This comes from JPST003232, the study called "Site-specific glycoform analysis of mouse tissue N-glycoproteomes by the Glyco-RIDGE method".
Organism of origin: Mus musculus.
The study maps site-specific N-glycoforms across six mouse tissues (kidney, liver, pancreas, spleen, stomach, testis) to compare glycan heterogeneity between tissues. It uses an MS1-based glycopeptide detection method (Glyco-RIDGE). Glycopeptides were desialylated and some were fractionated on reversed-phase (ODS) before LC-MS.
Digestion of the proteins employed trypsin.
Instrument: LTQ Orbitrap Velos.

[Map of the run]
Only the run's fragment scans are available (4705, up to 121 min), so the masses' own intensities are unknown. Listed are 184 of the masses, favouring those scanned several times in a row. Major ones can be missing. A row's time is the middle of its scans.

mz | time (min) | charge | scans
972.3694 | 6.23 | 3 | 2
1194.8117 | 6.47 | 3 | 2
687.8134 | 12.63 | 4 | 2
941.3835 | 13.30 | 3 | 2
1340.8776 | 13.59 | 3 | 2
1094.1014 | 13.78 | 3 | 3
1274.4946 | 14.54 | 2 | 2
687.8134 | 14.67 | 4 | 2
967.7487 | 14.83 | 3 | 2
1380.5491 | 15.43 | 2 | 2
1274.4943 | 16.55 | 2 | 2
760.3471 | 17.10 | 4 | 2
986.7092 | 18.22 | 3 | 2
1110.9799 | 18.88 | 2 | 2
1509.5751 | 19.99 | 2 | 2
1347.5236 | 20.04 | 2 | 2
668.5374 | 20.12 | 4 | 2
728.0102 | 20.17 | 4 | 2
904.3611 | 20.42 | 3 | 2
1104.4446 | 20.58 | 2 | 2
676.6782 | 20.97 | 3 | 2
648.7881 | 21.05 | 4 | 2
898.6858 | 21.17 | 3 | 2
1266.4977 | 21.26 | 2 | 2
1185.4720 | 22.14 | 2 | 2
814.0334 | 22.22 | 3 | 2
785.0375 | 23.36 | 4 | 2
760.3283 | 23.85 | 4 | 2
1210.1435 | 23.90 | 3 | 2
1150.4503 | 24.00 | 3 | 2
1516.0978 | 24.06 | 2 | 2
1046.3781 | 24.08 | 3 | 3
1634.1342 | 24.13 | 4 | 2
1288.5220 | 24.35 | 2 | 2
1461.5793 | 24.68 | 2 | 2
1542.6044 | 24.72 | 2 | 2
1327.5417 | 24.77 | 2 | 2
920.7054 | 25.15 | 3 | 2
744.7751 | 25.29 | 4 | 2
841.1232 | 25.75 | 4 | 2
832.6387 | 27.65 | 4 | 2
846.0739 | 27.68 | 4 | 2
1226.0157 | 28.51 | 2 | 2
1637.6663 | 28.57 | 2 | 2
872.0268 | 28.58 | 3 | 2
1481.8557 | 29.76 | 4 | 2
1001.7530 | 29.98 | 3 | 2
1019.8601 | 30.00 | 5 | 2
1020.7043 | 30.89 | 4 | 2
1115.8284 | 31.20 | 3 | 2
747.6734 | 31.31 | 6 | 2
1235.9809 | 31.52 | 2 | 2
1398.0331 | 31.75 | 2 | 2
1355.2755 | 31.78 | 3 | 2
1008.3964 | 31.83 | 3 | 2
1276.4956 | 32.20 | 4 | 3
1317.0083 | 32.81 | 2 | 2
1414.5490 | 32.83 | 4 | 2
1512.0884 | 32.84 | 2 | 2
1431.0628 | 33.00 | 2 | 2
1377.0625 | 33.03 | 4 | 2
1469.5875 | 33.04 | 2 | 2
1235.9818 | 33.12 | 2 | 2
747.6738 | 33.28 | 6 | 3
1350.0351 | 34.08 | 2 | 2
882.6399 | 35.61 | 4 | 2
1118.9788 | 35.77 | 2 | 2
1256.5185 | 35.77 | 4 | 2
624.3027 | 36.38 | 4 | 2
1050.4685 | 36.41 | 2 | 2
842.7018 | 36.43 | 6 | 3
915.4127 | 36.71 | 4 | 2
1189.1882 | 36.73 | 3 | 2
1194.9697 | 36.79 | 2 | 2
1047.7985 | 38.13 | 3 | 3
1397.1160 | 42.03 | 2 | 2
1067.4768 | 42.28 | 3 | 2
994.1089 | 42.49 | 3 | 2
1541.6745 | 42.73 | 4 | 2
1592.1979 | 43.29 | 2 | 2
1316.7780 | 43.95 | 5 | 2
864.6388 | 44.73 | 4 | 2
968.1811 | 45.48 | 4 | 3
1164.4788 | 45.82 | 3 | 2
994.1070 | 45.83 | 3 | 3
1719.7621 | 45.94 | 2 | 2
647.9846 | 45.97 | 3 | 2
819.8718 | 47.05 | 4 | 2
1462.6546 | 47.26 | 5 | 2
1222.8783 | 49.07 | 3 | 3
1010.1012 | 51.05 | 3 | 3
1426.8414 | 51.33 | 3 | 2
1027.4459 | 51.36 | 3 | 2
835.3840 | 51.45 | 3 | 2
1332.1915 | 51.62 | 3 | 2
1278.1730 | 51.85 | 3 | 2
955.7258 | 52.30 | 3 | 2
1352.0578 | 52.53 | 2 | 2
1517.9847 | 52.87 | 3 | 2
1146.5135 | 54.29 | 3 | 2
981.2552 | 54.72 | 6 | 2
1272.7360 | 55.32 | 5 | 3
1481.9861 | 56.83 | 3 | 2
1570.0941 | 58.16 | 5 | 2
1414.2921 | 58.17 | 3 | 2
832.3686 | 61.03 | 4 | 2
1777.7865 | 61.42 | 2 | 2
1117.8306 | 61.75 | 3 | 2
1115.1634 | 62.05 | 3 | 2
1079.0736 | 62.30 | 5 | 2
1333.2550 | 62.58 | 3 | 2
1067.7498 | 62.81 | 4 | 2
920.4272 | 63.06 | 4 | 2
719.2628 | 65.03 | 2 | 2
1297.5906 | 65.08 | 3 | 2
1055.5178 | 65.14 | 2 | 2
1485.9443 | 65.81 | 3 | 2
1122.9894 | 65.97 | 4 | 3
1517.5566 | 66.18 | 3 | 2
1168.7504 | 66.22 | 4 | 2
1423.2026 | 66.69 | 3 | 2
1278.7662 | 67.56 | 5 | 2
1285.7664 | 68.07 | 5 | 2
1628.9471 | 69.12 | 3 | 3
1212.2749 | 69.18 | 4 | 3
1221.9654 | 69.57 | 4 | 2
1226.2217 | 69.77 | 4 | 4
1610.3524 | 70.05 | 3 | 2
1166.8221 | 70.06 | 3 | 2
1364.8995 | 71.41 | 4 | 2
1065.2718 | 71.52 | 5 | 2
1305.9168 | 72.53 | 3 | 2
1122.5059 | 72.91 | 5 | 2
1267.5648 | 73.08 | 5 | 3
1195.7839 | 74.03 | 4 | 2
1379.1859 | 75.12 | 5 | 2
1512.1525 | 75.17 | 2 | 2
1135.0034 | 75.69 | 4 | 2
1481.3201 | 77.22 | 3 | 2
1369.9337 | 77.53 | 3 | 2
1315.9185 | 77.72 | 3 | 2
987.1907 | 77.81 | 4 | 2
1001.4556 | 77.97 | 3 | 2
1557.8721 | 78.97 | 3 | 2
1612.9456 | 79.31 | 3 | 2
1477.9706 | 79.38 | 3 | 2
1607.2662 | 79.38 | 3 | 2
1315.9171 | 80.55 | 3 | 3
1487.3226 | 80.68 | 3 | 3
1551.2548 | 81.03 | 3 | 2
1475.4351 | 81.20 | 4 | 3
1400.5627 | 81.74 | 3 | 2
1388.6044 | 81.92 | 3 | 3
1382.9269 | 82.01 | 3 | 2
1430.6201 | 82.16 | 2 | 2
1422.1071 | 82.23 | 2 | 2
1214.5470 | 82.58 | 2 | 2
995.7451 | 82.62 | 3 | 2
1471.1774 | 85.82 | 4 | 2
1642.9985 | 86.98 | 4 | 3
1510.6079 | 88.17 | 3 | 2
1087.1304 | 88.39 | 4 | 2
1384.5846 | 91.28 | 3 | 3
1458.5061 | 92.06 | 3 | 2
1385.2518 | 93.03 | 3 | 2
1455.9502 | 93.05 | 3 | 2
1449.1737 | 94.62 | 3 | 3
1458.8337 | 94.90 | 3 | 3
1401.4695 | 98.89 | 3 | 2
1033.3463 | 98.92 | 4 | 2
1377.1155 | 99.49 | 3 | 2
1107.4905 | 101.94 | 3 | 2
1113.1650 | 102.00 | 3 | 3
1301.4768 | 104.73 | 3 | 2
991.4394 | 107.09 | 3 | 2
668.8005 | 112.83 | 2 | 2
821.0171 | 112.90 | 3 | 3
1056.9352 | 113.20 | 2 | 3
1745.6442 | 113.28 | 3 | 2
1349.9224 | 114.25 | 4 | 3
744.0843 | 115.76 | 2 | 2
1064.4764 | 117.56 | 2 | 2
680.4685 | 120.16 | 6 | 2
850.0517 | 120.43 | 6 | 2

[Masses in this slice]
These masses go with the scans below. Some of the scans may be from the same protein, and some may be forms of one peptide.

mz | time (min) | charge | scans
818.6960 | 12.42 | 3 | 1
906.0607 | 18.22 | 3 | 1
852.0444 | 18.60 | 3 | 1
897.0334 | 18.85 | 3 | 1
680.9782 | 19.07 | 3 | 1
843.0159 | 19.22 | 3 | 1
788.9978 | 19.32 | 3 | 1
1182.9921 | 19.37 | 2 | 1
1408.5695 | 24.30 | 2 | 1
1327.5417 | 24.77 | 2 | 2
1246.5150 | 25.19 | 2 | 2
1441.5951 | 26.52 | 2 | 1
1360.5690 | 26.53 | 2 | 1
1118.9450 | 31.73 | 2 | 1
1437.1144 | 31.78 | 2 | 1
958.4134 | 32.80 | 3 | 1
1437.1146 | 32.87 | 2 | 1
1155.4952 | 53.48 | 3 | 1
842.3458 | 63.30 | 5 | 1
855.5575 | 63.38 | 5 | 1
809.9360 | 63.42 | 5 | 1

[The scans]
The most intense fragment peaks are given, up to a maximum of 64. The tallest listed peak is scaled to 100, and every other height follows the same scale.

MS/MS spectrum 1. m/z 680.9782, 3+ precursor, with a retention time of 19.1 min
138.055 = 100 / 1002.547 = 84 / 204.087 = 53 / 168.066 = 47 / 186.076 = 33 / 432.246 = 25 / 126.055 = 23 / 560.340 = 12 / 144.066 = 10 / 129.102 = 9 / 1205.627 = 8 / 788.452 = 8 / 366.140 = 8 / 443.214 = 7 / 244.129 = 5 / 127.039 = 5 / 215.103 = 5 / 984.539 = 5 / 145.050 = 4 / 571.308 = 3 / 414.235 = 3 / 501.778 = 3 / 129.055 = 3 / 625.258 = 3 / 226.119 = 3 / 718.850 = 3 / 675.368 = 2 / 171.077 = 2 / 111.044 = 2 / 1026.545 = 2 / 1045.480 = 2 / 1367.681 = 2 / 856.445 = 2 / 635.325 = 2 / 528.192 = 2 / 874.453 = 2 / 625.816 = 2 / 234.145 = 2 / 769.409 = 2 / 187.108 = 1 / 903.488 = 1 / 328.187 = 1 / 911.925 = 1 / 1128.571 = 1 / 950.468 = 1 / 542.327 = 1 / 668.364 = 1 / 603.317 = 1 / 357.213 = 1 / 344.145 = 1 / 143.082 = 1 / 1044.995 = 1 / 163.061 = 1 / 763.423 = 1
Annotation:
y6: 675.368
y8: 903.488
b3: 328.187
b8: 856.445
y1-18: 129.102
ox HexNAc fragment: 138.055
ox HexNAc fragment: 144.066
ox HexNAc-2H2O: 168.066
ox HexNAc-H2O: 186.076
ox HexNAc: 204.087
ox HexHexNAc: 366.140
Y0^2: 501.778
ox Hex2HexNAc: 528.192
Y1^2: 603.317
Y0: 1002.547
Y1: 1205.627
Interpretation: VIDEANLTK with an N-glycan of about 1038 Da, composition not settled (90%)
From: Phakinin (Bfsp2, Q6NVD9)

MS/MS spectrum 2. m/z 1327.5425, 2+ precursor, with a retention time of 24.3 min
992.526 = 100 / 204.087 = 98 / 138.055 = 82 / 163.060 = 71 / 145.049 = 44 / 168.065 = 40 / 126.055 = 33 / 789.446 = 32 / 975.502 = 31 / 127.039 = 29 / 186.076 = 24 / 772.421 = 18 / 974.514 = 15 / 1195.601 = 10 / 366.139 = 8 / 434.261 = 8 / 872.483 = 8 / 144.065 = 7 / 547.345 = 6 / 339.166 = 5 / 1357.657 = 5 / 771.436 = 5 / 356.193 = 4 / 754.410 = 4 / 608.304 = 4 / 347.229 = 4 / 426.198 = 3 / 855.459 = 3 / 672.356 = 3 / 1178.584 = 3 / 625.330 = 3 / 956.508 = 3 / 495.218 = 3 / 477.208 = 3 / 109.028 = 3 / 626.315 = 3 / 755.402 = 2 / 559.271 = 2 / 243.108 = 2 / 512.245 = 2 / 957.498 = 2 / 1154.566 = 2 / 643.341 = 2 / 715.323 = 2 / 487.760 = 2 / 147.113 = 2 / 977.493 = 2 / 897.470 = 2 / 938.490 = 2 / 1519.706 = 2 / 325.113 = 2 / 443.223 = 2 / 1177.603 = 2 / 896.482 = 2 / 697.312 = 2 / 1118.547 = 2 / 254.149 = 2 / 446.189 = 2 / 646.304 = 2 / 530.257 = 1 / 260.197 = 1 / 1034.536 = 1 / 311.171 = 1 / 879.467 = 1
Annotation:
y1: 147.113
y2: 260.197
y3: 347.229
y4: 434.261
y5: 547.345
b2: 243.108
b3: 356.193
b4: 443.223
b5: 530.257
b6: 643.341
b3-17: 339.166
b4-17: 426.198
b5-18: 512.245
b6-18: 625.330
b6-17: 626.315
ox HexNAc fragment: 138.055
ox HexNAc fragment: 144.065
ox HexNAc-2H2O: 168.065
ox HexNAc-H2O: 186.076
ox HexNAc: 204.087
ox HexHexNAc: 366.139
Y0: 789.446
Y1: 992.526
Y2: 1195.601
Y3: 1357.657
Y4: 1519.706
Interpretation: QN[Glycan:HexNAc2Hex9]LSSIK (90%)
From: Carboxypeptidase B (Cpb1, B2RS76)

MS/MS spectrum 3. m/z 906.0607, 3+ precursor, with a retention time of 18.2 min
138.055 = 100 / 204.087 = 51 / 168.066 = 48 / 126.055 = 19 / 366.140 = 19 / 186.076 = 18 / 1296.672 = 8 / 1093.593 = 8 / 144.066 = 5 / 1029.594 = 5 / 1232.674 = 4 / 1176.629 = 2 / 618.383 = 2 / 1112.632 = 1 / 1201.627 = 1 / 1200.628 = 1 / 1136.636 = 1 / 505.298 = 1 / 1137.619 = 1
Annotation:
y4: 505.298
y5: 618.383
ox HexNAc fragment: 138.055
ox HexNAc fragment: 144.066
ox HexNAc-2H2O: 168.066
ox HexNAc-H2O: 186.076
ox HexNAc: 204.087
ox HexHexNAc: 366.140
Y0: 1093.593
Y1: 1296.672
Interpretation: N[Glycan:HexNAc4Hex5]M[Oxidation]TILETKK (90%)
From: Laminin subunit alpha-2 (Lama2, Q60675)

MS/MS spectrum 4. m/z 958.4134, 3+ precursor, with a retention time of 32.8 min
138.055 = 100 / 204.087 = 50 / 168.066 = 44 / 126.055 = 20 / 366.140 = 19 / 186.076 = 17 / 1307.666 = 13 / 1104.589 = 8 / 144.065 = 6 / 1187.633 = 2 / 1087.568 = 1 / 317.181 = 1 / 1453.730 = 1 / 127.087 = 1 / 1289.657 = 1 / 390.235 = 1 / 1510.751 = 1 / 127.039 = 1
Annotation: no ion series assigned
Interpretation: no peptide assigned

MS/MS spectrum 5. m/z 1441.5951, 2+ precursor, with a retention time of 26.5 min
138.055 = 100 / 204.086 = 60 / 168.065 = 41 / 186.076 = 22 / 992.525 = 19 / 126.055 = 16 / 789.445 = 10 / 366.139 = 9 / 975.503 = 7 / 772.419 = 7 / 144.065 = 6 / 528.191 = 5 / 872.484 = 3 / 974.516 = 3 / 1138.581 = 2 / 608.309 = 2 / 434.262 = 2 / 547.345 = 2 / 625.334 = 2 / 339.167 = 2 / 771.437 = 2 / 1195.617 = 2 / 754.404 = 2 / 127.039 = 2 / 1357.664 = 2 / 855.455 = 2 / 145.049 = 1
Annotation:
y4: 434.262
y5: 547.345
b3-17: 339.167
b6-18: 625.334
ox HexNAc fragment: 138.055
ox HexNAc fragment: 144.065
ox HexNAc-2H2O: 168.065
ox HexNAc-H2O: 186.076
ox HexNAc: 204.086
ox HexHexNAc: 366.139
ox Hex2HexNAc: 528.191
Y0: 789.445
Y1: 992.525
Y1+Fuc: 1138.581
Y2: 1195.617
Y3: 1357.664
Interpretation: QN[Glycan:HexNAc4Hex7Fuc1]LSSIK (90%)
From: Carboxypeptidase B (Cpb1, B2RS76)

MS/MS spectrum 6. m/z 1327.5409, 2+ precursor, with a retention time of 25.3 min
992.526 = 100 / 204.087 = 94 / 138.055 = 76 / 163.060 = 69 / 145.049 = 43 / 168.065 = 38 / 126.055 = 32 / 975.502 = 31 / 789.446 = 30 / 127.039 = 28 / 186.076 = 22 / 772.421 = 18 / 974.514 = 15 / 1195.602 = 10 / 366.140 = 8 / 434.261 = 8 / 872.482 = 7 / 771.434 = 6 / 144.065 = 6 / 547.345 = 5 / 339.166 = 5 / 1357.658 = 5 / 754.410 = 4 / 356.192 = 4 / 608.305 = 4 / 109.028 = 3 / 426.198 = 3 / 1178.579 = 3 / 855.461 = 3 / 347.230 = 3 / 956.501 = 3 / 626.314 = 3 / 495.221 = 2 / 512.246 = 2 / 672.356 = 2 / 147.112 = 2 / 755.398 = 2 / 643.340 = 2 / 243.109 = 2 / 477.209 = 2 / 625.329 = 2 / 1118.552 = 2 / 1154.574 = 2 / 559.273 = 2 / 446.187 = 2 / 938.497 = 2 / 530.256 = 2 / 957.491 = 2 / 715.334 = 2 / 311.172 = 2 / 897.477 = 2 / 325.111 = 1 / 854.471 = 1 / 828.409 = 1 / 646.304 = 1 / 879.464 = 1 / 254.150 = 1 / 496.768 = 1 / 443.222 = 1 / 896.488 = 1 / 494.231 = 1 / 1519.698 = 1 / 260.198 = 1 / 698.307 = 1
Annotation:
y1: 147.112
y2: 260.198
y3: 347.230
y4: 434.261
y5: 547.345
b2: 243.109
b3: 356.192
b4: 443.222
b5: 530.256
b6: 643.340
b3-17: 339.166
b4-17: 426.198
b5-18: 512.246
b6-18: 625.329
b6-17: 626.314
ox HexNAc fragment: 138.055
ox HexNAc fragment: 144.065
ox HexNAc-2H2O: 168.065
ox HexNAc-H2O: 186.076
ox HexNAc: 204.087
ox HexHexNAc: 366.140
Y1^2: 496.768
Y0: 789.446
Y1: 992.526
Y2: 1195.602
Y3: 1357.658
Y4: 1519.698
Interpretation: QN[Glycan:HexNAc2Hex9]LSSIK (90%)
From: Carboxypeptidase B (Cpb1, B2RS76)

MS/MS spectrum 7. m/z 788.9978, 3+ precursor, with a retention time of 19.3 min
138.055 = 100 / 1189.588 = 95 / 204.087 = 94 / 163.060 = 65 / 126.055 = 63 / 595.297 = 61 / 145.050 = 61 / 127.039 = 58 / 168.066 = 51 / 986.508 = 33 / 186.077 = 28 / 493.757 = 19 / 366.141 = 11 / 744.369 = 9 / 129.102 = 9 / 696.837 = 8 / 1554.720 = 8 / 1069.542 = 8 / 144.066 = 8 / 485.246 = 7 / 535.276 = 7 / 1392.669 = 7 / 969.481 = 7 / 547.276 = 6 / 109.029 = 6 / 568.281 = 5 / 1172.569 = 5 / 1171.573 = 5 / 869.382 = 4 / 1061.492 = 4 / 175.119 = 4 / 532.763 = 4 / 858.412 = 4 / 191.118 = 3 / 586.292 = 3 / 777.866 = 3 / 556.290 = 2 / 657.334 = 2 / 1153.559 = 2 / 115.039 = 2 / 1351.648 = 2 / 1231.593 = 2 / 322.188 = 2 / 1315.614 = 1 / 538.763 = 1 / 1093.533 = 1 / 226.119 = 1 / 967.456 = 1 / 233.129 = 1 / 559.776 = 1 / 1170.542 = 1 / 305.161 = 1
Annotation:
y1: 175.119
y2: 322.188
y3: 485.246
y4: 556.290
y5: 657.334
y6: 744.369
y7: 858.412
y2-17: 305.161
b2-17: 226.119
ox HexNAc fragment: 138.055
ox HexNAc fragment: 144.066
ox HexNAc-2H2O: 168.066
ox HexNAc-H2O: 186.077
ox HexNAc: 204.087
ox HexHexNAc: 366.141
Y0^2: 493.757
Y1^2: 595.297
Y2^2: 696.837
Y3^2: 777.866
Y0: 986.508
Y1: 1189.588
Y2: 1392.669
Y3: 1554.720
Interpretation: KN[Glycan:HexNAc2Hex6]STAYFR (90%)
From: Protein O-glucosyltransferase 1 (Poglut1, Q8BYB9)

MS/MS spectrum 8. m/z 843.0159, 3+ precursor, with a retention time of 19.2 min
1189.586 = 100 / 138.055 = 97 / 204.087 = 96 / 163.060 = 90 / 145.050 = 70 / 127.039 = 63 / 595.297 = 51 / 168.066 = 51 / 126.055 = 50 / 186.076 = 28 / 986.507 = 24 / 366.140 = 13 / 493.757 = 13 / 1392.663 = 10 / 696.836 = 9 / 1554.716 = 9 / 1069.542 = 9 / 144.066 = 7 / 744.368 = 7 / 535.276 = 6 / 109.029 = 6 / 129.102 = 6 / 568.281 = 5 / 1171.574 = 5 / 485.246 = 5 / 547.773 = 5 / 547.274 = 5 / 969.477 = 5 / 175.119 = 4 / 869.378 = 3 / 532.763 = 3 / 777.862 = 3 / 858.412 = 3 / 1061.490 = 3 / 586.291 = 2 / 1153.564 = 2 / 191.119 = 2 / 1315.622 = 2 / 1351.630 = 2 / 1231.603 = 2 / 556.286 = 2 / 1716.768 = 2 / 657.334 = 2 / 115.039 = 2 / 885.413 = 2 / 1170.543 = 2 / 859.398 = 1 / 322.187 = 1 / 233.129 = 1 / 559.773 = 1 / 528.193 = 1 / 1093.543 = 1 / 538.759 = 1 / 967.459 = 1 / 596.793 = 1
Annotation:
y1: 175.119
y2: 322.187
y3: 485.246
y4: 556.286
y5: 657.334
y6: 744.368
y7: 858.412
ox HexNAc fragment: 138.055
ox HexNAc fragment: 144.066
ox HexNAc-2H2O: 168.066
ox HexNAc-H2O: 186.076
ox HexNAc: 204.087
ox HexHexNAc: 366.140
Y0^2: 493.757
ox Hex2HexNAc: 528.193
Y1^2: 595.297
Y2^2: 696.836
Y3^2: 777.862
Y0: 986.507
Y1: 1189.586
Y2: 1392.663
Y3: 1554.716
Y4: 1716.768
Interpretation: KN[Glycan:HexNAc2Hex7]STAYFR (90%)
From: Protein O-glucosyltransferase 1 (Poglut1, Q8BYB9)

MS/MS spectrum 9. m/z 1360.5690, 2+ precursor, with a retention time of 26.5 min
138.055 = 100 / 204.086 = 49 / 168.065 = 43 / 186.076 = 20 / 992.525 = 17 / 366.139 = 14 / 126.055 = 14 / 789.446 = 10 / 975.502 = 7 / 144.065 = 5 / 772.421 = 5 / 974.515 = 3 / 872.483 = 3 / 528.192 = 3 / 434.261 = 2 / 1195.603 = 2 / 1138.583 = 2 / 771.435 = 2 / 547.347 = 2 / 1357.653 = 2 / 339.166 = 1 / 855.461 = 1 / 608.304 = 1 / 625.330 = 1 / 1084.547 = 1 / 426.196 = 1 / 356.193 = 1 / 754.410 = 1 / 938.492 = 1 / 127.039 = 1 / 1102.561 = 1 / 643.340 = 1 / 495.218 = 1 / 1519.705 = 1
Annotation:
y4: 434.261
y5: 547.347
b3: 356.193
b6: 643.340
b3-17: 339.166
b4-17: 426.196
b6-18: 625.330
ox HexNAc fragment: 138.055
ox HexNAc fragment: 144.065
ox HexNAc-2H2O: 168.065
ox HexNAc-H2O: 186.076
ox HexNAc: 204.086
ox HexHexNAc: 366.139
ox Hex2HexNAc: 528.192
Y0: 789.446
Y1: 992.525
Y1+Fuc: 1138.583
Y2: 1195.603
Y3: 1357.653
Y4: 1519.705
Interpretation: QN[Glycan:HexNAc4Hex6Fuc1]LSSIK (90%)
From: Carboxypeptidase B (Cpb1, B2RS76)

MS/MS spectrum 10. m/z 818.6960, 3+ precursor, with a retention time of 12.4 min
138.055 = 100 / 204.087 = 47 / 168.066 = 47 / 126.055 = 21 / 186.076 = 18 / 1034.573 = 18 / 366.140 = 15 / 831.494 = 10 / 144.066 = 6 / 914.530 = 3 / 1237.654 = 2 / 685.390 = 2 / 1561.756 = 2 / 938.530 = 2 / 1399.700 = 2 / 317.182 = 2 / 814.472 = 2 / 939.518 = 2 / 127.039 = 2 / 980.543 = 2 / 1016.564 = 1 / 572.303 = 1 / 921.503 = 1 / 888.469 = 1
Annotation:
b5: 572.303
b6: 685.390
ox HexNAc fragment: 138.055
ox HexNAc fragment: 144.066
ox HexNAc-2H2O: 168.066
ox HexNAc-H2O: 186.076
ox HexNAc: 204.087
ox HexHexNAc: 366.140
Y0: 831.494
Y1: 1034.573
Y2: 1237.654
Y3: 1399.700
Y4: 1561.756
Interpretation: KN[Glycan:HexNAc4Hex5]ISEIK (90%)
From: Laminin subunit alpha-2 (Lama2, Q60675)

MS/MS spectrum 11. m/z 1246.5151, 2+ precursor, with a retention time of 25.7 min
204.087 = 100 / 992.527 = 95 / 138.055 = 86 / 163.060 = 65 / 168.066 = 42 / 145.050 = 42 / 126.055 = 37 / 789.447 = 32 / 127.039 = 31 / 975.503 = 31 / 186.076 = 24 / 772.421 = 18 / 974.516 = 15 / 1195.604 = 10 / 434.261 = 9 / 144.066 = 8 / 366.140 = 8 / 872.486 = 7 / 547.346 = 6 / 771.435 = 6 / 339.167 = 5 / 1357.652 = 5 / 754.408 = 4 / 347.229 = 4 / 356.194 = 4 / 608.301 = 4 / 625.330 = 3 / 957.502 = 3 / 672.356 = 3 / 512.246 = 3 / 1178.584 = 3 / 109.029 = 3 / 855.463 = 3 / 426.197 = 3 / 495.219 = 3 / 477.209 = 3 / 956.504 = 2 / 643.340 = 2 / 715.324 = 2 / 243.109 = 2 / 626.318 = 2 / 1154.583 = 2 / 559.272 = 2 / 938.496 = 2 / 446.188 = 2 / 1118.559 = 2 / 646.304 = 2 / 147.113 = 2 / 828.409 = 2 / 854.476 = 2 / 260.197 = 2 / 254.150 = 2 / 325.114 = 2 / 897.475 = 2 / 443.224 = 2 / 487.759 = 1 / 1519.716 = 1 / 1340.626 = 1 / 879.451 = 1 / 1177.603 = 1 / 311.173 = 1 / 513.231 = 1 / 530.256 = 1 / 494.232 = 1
Annotation:
y1: 147.113
y2: 260.197
y3: 347.229
y4: 434.261
y5: 547.346
b2: 243.109
b3: 356.194
b4: 443.224
b5: 530.256
b6: 643.340
b3-17: 339.167
b4-17: 426.197
b5-18: 512.246
b5-17: 513.231
b6-18: 625.330
b6-17: 626.318
ox HexNAc fragment: 138.055
ox HexNAc fragment: 144.066
ox HexNAc-2H2O: 168.066
ox HexNAc-H2O: 186.076
ox HexNAc: 204.087
ox HexHexNAc: 366.140
Y0: 789.447
Y1: 992.527
Y2: 1195.604
Y3: 1357.652
Y4: 1519.716
Interpretation: QN[Glycan:HexNAc2Hex8]LSSIK (90%)
From: Carboxypeptidase B (Cpb1, B2RS76)

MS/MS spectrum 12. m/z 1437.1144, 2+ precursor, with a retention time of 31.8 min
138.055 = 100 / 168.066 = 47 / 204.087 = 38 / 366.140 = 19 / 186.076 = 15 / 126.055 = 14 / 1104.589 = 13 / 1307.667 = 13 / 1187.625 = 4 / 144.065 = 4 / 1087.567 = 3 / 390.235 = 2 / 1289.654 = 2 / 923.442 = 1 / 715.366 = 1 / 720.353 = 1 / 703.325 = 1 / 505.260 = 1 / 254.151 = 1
Annotation:
y4: 390.235
y5: 505.260
y7: 720.353
b7: 715.366
y7-17: 703.325
b3-18: 254.151
ox HexNAc fragment: 138.055
ox HexNAc fragment: 144.065
ox HexNAc-2H2O: 168.066
ox HexNAc-H2O: 186.076
ox HexNAc: 204.087
ox HexHexNAc: 366.140
Y0: 1104.589
Y1: 1307.667
Interpretation: LSAITNDTAAK carrying about 1769 Da of N-glycan of unsettled composition (90%)
From: Laminin subunit alpha-2 (Lama2, Q60675)

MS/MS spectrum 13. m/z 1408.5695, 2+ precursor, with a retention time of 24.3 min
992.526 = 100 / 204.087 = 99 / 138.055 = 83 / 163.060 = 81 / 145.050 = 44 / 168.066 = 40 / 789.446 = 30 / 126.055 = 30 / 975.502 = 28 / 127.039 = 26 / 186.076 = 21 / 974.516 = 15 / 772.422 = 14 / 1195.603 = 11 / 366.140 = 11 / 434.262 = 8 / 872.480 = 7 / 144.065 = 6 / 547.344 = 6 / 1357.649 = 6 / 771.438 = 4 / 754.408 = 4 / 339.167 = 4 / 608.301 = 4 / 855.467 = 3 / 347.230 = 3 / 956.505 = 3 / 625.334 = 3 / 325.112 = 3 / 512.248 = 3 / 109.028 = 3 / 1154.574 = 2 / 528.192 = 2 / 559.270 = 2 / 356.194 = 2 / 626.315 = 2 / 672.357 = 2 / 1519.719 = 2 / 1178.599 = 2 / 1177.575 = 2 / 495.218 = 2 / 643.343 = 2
Annotation:
y3: 347.230
y4: 434.262
y5: 547.344
b3: 356.194
b6: 643.343
b3-17: 339.167
b5-18: 512.248
b6-18: 625.334
b6-17: 626.315
ox HexNAc fragment: 138.055
ox HexNAc fragment: 144.065
ox HexNAc-2H2O: 168.066
ox HexNAc-H2O: 186.076
ox HexNAc: 204.087
ox HexHexNAc: 366.140
ox Hex2HexNAc: 528.192
Y0: 789.446
Y1: 992.526
Y2: 1195.603
Y4: 1519.719
Interpretation: QN[Glycan:HexNAc2Hex10]LSSIK (90%)
From: Carboxypeptidase B (Cpb1, B2RS76)

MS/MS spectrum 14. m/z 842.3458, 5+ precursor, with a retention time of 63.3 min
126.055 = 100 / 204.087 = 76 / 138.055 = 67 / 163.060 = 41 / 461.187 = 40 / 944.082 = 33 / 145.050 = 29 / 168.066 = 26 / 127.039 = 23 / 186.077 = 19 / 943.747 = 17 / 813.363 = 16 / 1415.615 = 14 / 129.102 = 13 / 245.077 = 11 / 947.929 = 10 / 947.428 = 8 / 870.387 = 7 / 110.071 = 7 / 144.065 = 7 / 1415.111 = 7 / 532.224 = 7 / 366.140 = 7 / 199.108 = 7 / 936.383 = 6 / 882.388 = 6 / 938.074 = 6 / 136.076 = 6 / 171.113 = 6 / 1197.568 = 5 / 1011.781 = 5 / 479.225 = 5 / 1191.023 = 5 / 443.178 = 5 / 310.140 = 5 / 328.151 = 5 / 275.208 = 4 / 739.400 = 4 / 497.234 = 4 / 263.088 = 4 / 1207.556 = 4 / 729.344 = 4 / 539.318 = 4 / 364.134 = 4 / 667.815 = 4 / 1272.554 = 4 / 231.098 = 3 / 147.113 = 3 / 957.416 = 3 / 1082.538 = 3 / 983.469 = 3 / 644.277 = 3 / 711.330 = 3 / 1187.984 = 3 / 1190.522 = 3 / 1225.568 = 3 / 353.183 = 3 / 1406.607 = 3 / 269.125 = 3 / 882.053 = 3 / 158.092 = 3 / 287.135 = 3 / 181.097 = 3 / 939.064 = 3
Annotation: no ion series assigned
Interpretation: unassigned

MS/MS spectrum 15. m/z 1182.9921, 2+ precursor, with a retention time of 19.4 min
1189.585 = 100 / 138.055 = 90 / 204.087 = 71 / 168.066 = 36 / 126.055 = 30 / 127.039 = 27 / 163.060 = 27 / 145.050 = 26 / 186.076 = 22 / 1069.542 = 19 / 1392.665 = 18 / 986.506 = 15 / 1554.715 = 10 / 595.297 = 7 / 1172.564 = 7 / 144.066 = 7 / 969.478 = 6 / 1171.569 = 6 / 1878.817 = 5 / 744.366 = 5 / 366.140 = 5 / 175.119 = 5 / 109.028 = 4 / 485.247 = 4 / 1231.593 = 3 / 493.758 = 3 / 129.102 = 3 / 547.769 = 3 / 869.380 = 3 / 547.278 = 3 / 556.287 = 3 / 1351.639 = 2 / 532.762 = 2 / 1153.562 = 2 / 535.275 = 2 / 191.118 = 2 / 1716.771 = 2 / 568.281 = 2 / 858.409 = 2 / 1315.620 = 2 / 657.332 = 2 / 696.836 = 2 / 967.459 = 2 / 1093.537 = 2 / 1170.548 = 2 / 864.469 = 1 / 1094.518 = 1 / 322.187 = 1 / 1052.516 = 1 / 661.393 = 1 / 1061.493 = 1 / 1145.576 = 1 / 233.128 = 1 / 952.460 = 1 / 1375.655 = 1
Annotation:
y1: 175.119
y2: 322.187
y3: 485.247
y4: 556.287
y5: 657.332
y6: 744.366
y7: 858.409
ox HexNAc fragment: 138.055
ox HexNAc fragment: 144.066
ox HexNAc-2H2O: 168.066
ox HexNAc-H2O: 186.076
ox HexNAc: 204.087
ox HexHexNAc: 366.140
Y0^2: 493.758
Y1^2: 595.297
Y2^2: 696.836
Y0: 986.506
Y1: 1189.585
Y2: 1392.665
Y3: 1554.715
Y4: 1716.771
Y5: 1878.817
Interpretation: KN[Glycan:HexNAc2Hex6]STAYFR (90%)
From: Protein O-glucosyltransferase 1 (Poglut1, Q8BYB9)

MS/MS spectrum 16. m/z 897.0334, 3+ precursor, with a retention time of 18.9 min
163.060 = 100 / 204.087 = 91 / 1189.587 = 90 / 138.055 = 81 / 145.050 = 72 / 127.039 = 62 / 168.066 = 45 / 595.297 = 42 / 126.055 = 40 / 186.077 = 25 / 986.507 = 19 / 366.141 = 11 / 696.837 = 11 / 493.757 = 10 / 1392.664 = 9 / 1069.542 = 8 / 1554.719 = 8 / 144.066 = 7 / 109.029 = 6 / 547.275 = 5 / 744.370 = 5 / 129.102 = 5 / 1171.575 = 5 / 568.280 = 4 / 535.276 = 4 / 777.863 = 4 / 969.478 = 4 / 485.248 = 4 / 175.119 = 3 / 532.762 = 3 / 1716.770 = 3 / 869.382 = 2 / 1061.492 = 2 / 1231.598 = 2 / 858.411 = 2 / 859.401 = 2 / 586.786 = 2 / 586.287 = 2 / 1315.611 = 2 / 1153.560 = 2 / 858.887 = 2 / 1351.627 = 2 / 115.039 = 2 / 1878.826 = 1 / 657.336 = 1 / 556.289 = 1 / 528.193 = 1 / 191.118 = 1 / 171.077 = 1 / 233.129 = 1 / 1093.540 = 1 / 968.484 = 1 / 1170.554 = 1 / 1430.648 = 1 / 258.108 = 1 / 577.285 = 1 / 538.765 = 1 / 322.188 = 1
Annotation:
y1: 175.119
y2: 322.188
y3: 485.248
y4: 556.289
y5: 657.336
y6: 744.370
y7: 858.411
ox HexNAc fragment: 138.055
ox HexNAc fragment: 144.066
ox HexNAc-2H2O: 168.066
ox HexNAc-H2O: 186.077
ox HexNAc: 204.087
ox HexHexNAc: 366.141
Y0^2: 493.757
ox Hex2HexNAc: 528.193
Y1^2: 595.297
Y2^2: 696.837
Y3^2: 777.863
Y4^2: 858.887
Y0: 986.507
Y1: 1189.587
Y2: 1392.664
Y3: 1554.719
Y4: 1716.770
Y5: 1878.826
Interpretation: KN[Glycan:HexNAc2Hex8]STAYFR (90%)
From: Protein O-glucosyltransferase 1 (Poglut1, Q8BYB9)

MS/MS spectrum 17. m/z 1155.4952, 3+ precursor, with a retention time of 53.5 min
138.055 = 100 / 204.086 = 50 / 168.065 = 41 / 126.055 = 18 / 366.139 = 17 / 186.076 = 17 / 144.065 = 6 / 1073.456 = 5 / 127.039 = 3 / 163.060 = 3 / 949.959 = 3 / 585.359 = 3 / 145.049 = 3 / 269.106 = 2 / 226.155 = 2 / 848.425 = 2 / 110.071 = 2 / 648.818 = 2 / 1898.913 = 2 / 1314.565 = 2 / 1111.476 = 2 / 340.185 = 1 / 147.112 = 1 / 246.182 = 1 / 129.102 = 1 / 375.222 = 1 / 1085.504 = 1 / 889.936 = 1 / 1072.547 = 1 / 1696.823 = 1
Annotation:
y1: 147.112
y2: 246.182
y3: 375.222
y5: 585.359
y9: 1072.547
b2: 269.106
b9: 1111.476
y1-18: 129.102
ox HexNAc fragment: 138.055
ox HexNAc fragment: 144.065
ox HexNAc-2H2O: 168.065
ox HexNAc-H2O: 186.076
ox HexNAc: 204.086
ox HexHexNAc: 366.139
Y0^2: 848.425
Y1^2: 949.959
Y1: 1898.913
internal PIE: 340.185
H immonium: 110.071
Interpretation: HMQNLTEEQPIEVK carrying about 1769 Da of N-glycan of unsettled composition (90%)
From: Laminin subunit alpha-2 (Lama2, Q60675)

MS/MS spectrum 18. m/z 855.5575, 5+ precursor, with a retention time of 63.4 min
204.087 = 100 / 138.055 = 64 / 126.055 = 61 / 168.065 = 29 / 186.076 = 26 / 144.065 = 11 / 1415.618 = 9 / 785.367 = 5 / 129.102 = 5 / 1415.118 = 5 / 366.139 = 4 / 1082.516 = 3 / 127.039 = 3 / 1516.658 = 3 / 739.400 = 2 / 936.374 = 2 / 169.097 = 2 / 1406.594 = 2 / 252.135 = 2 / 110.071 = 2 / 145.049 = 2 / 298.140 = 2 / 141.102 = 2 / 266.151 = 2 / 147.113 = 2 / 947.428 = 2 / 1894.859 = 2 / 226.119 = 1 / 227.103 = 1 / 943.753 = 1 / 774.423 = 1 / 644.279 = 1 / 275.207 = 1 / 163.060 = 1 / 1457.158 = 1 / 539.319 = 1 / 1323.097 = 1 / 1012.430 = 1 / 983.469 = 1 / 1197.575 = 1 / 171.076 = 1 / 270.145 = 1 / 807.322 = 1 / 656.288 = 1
Annotation:
y1: 147.113
y2: 275.207
y4: 539.319
y6: 739.400
y8: 983.469
y10: 1197.575
y16^2: 947.428
b6: 644.279
b8: 936.374
y1-18: 129.102
ox HexNAc fragment: 138.055
ox HexNAc fragment: 144.065
ox HexNAc-2H2O: 168.065
ox HexNAc-H2O: 186.076
ox HexNAc: 204.087
ox HexHexNAc: 366.139
Y0^3: 943.753
Y0^2: 1415.118
Y1^2: 1516.658
internal EP: 227.103
H immonium: 110.071
Y0^2 13C: 1415.618
Interpretation: NATYGHYEPGEEFHDVEDAETYKK plus an N-glycan near 1445 Da; its composition is open (90%)
From: Reticulocalbin-3 (Rcn3, Q8BH97)

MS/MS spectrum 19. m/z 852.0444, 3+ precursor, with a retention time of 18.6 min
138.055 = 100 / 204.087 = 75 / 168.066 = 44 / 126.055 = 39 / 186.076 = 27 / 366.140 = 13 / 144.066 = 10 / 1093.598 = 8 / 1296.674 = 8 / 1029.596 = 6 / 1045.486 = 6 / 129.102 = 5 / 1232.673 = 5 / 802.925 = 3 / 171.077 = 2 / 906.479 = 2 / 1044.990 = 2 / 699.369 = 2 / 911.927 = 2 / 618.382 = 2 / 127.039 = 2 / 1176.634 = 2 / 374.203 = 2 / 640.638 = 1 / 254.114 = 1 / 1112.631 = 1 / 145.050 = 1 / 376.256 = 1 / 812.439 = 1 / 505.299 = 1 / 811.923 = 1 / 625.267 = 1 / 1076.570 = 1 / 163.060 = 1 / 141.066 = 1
Annotation:
y3: 376.256
y4: 505.299
y5: 618.382
y1-18: 129.102
ox HexNAc fragment: 138.055
ox HexNAc fragment: 144.066
ox HexNAc-2H2O: 168.066
ox HexNAc-H2O: 186.076
ox HexNAc: 204.087
ox HexHexNAc: 366.140
Y0: 1093.598
Y1: 1296.674
Interpretation: N[Glycan:HexNAc4Hex4]M[Oxidation]TILETKK (90%)
From: Laminin subunit alpha-2 (Lama2, Q60675)

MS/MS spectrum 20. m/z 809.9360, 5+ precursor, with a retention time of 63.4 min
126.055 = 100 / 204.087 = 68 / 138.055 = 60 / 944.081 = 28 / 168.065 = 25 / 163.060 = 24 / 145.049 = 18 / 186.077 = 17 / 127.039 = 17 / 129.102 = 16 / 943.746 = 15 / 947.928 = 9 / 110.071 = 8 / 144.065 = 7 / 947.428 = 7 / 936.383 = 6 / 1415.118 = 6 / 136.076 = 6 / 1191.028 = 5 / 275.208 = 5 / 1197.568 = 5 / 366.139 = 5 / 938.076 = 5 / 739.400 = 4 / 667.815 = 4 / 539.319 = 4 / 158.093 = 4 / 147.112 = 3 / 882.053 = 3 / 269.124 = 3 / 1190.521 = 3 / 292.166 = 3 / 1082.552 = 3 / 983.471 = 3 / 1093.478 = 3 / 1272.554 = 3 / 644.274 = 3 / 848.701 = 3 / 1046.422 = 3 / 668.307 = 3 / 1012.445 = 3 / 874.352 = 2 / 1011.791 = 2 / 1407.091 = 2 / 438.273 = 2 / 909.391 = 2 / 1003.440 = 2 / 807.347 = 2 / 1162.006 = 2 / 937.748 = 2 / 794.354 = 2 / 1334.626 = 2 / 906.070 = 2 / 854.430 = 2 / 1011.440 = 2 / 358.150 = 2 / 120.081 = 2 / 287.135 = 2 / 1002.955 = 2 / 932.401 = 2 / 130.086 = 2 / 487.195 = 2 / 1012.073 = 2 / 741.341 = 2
Annotation:
y1: 147.112
y2: 275.208
y3: 438.273
y4: 539.319
y6: 739.400
y7: 854.430
y8: 983.471
y9: 1082.552
y10: 1197.568
y11: 1334.626
y11^2: 667.815
y12^2: 741.341
y16^2: 947.428
y18^2: 1093.478
y19^2: 1162.006
y20^2: 1190.521
y22^3: 882.053
b3: 287.135
b6: 644.274
b7: 807.347
b8: 936.383
b15^2: 874.352
y1-18: 129.102
y1-17: 130.086
y17-18^2: 1002.955
y17-17^2: 1003.440
b3-18: 269.124
a2: 158.093
ox HexNAc fragment: 138.055
ox HexNAc fragment: 144.065
ox HexNAc-2H2O: 168.065
ox HexNAc-H2O: 186.077
ox HexNAc: 204.087
ox HexHexNAc: 366.139
Y0^3: 943.746
Y1^3: 1011.440
Y0^2: 1415.118
internal YK: 292.166
internal YGH: 358.150
internal GHYE: 487.195
H immonium: 110.071
F immonium: 120.081
Y immonium: 136.076
Y0^3 13C: 944.081
y16^2 13C: 947.928
y20^2 13C: 1191.028
Interpretation: N[Glycan:HexNAc2Hex5]ATYGHYEPGEEFHDVEDAETYKK (90%)
From: Reticulocalbin-3 (Rcn3, Q8BH97)

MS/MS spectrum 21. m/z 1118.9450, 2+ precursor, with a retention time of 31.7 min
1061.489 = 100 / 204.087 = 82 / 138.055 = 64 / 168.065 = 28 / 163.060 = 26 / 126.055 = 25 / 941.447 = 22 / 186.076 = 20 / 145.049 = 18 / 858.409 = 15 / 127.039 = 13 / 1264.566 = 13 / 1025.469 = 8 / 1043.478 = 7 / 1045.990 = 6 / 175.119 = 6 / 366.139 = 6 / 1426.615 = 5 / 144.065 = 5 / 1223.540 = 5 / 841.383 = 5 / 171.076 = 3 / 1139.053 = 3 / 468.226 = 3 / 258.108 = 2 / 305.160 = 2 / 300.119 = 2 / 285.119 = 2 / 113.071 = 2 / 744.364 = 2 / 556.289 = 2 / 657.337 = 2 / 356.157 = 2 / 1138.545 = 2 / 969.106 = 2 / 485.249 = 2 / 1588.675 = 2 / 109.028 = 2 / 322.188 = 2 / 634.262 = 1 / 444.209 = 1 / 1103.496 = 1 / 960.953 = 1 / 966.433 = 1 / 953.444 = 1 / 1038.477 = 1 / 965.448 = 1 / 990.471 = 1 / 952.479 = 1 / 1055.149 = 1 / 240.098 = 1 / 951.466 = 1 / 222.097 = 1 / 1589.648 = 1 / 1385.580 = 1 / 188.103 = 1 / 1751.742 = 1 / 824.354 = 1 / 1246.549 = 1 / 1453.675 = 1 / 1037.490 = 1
Annotation:
y1: 175.119
y2: 322.188
y3: 485.249
y4: 556.289
y5: 657.337
y6: 744.364
y2-17: 305.160
y3-17: 468.226
b3-18: 285.119
b4-18: 356.157
ox HexNAc fragment: 138.055
ox HexNAc fragment: 144.065
ox HexNAc-2H2O: 168.065
ox HexNAc-H2O: 186.076
ox HexNAc: 204.087
ox HexHexNAc: 366.139
Y0: 858.409
Y1: 1061.489
Y2: 1264.566
Y3: 1426.615
Y4: 1588.675
Interpretation: N[Glycan:HexNAc2Hex6]STAYFR (90%)
From: Protein O-glucosyltransferase 1 (Poglut1, Q8BYB9)

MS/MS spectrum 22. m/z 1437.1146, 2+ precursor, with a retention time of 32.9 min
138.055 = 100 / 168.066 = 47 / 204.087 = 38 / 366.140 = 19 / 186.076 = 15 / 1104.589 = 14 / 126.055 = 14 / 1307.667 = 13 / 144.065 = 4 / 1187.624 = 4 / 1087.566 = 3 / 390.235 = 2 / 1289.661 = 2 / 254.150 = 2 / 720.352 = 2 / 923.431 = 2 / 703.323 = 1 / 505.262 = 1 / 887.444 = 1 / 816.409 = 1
Annotation:
y4: 390.235
y5: 505.262
y7: 720.352
b8: 816.409
b9: 887.444
y7-17: 703.323
b3-18: 254.150
ox HexNAc fragment: 138.055
ox HexNAc fragment: 144.065
ox HexNAc-2H2O: 168.066
ox HexNAc-H2O: 186.076
ox HexNAc: 204.087
ox HexHexNAc: 366.140
Y0: 1104.589
Y1: 1307.667
Interpretation: LSAITNDTAAK with an N-glycan of about 1769 Da, composition not settled (90%)
From: Laminin subunit alpha-2 (Lama2, Q60675)

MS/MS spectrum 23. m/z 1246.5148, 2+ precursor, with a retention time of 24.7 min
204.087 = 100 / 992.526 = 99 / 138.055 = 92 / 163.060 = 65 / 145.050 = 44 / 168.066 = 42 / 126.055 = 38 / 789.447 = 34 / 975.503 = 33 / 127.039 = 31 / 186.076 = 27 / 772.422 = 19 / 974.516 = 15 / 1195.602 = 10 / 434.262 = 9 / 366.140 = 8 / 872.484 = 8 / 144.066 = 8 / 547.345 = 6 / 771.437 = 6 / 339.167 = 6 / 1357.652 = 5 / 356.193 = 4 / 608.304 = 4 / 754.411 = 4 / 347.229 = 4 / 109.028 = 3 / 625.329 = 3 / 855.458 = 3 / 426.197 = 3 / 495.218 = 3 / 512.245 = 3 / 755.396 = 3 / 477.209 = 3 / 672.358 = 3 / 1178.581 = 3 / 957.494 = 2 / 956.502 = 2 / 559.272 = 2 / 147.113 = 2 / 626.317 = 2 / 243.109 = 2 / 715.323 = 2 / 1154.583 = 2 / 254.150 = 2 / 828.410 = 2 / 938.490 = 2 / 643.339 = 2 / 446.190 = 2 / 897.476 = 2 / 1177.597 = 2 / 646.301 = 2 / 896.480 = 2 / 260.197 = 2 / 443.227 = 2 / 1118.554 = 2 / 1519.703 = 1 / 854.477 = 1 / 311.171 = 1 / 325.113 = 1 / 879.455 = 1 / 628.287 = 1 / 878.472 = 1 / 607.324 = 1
Annotation:
y1: 147.113
y2: 260.197
y3: 347.229
y4: 434.262
y5: 547.345
b2: 243.109
b3: 356.193
b4: 443.227
b6: 643.339
b3-17: 339.167
b4-17: 426.197
b5-18: 512.245
b6-18: 625.329
b6-17: 626.317
ox HexNAc fragment: 138.055
ox HexNAc fragment: 144.066
ox HexNAc-2H2O: 168.066
ox HexNAc-H2O: 186.076
ox HexNAc: 204.087
ox HexHexNAc: 366.140
Y0: 789.447
Y1: 992.526
Y2: 1195.602
Y3: 1357.652
Y4: 1519.703
Interpretation: QN[Glycan:HexNAc2Hex8]LSSIK (90%)
From: Carboxypeptidase B (Cpb1, B2RS76)

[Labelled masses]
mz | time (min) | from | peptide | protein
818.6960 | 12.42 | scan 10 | KN[Glycan:HexNAc4Hex5]ISEIK | Lama2
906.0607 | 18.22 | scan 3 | N[Glycan:HexNAc4Hex5]M[Oxidation]TILETKK | Lama2
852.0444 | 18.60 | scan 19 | N[Glycan:HexNAc4Hex4]M[Oxidation]TILETKK | Lama2
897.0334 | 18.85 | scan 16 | KN[Glycan:HexNAc2Hex8]STAYFR | Poglut1
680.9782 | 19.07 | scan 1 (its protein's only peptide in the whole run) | VIDEANLTK with an N-glycan of about 1038 Da, composition not settled | Bfsp2 (rests on one peptide)
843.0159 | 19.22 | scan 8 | KN[Glycan:HexNAc2Hex7]STAYFR | Poglut1
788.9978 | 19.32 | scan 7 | KN[Glycan:HexNAc2Hex6]STAYFR | Poglut1
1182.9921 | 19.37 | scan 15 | KN[Glycan:HexNAc2Hex6]STAYFR | Poglut1
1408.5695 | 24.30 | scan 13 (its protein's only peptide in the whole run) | QN[Glycan:HexNAc2Hex10]LSSIK | Cpb1 (rests on one peptide)
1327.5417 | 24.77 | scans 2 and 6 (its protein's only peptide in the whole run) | QN[Glycan:HexNAc2Hex9]LSSIK | Cpb1 (rests on one peptide)
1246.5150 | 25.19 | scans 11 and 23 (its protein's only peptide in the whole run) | QN[Glycan:HexNAc2Hex8]LSSIK | Cpb1 (rests on one peptide)
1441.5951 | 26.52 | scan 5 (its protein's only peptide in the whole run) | QN[Glycan:HexNAc4Hex7Fuc1]LSSIK | Cpb1 (rests on one peptide)
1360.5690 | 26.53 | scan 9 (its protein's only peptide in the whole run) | QN[Glycan:HexNAc4Hex6Fuc1]LSSIK | Cpb1 (rests on one peptide)
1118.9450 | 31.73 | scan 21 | N[Glycan:HexNAc2Hex6]STAYFR | Poglut1
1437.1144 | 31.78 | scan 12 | LSAITNDTAAK plus an N-glycan near 1769 Da; its composition is open | Lama2
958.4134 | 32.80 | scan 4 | unassigned | -
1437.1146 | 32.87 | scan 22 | LSAITNDTAAK plus an N-glycan near 1769 Da; its composition is open | Lama2
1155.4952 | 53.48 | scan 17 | HMQNLTEEQPIEVK, glycosylated (about 1769 Da of glycan, composition uncertain) | Lama2
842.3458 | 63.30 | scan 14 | unassigned | -
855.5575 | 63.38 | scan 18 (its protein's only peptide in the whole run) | NATYGHYEPGEEFHDVEDAETYKK, glycosylated (about 1445 Da of glycan, composition uncertain) | Rcn3 (rests on one peptide)
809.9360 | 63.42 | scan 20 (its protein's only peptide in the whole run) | N[Glycan:HexNAc2Hex5]ATYGHYEPGEEFHDVEDAETYKK | Rcn3 (rests on one peptide)

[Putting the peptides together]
- Scans 3, 10, 12, 17, 19 and 22: 4 peptides of Laminin subunit alpha-2 (Lama2, Q60675). These scans cover residues 1806-1814, 2019-2029, 2121-2127 and 2641-2654 of its 3118 residues.
- Scans 7, 8, 15, 16 and 21: 2 peptides of Protein O-glucosyltransferase 1 (Poglut1, Q8BYB9). These scans cover residues 203-210 of its 392 residues.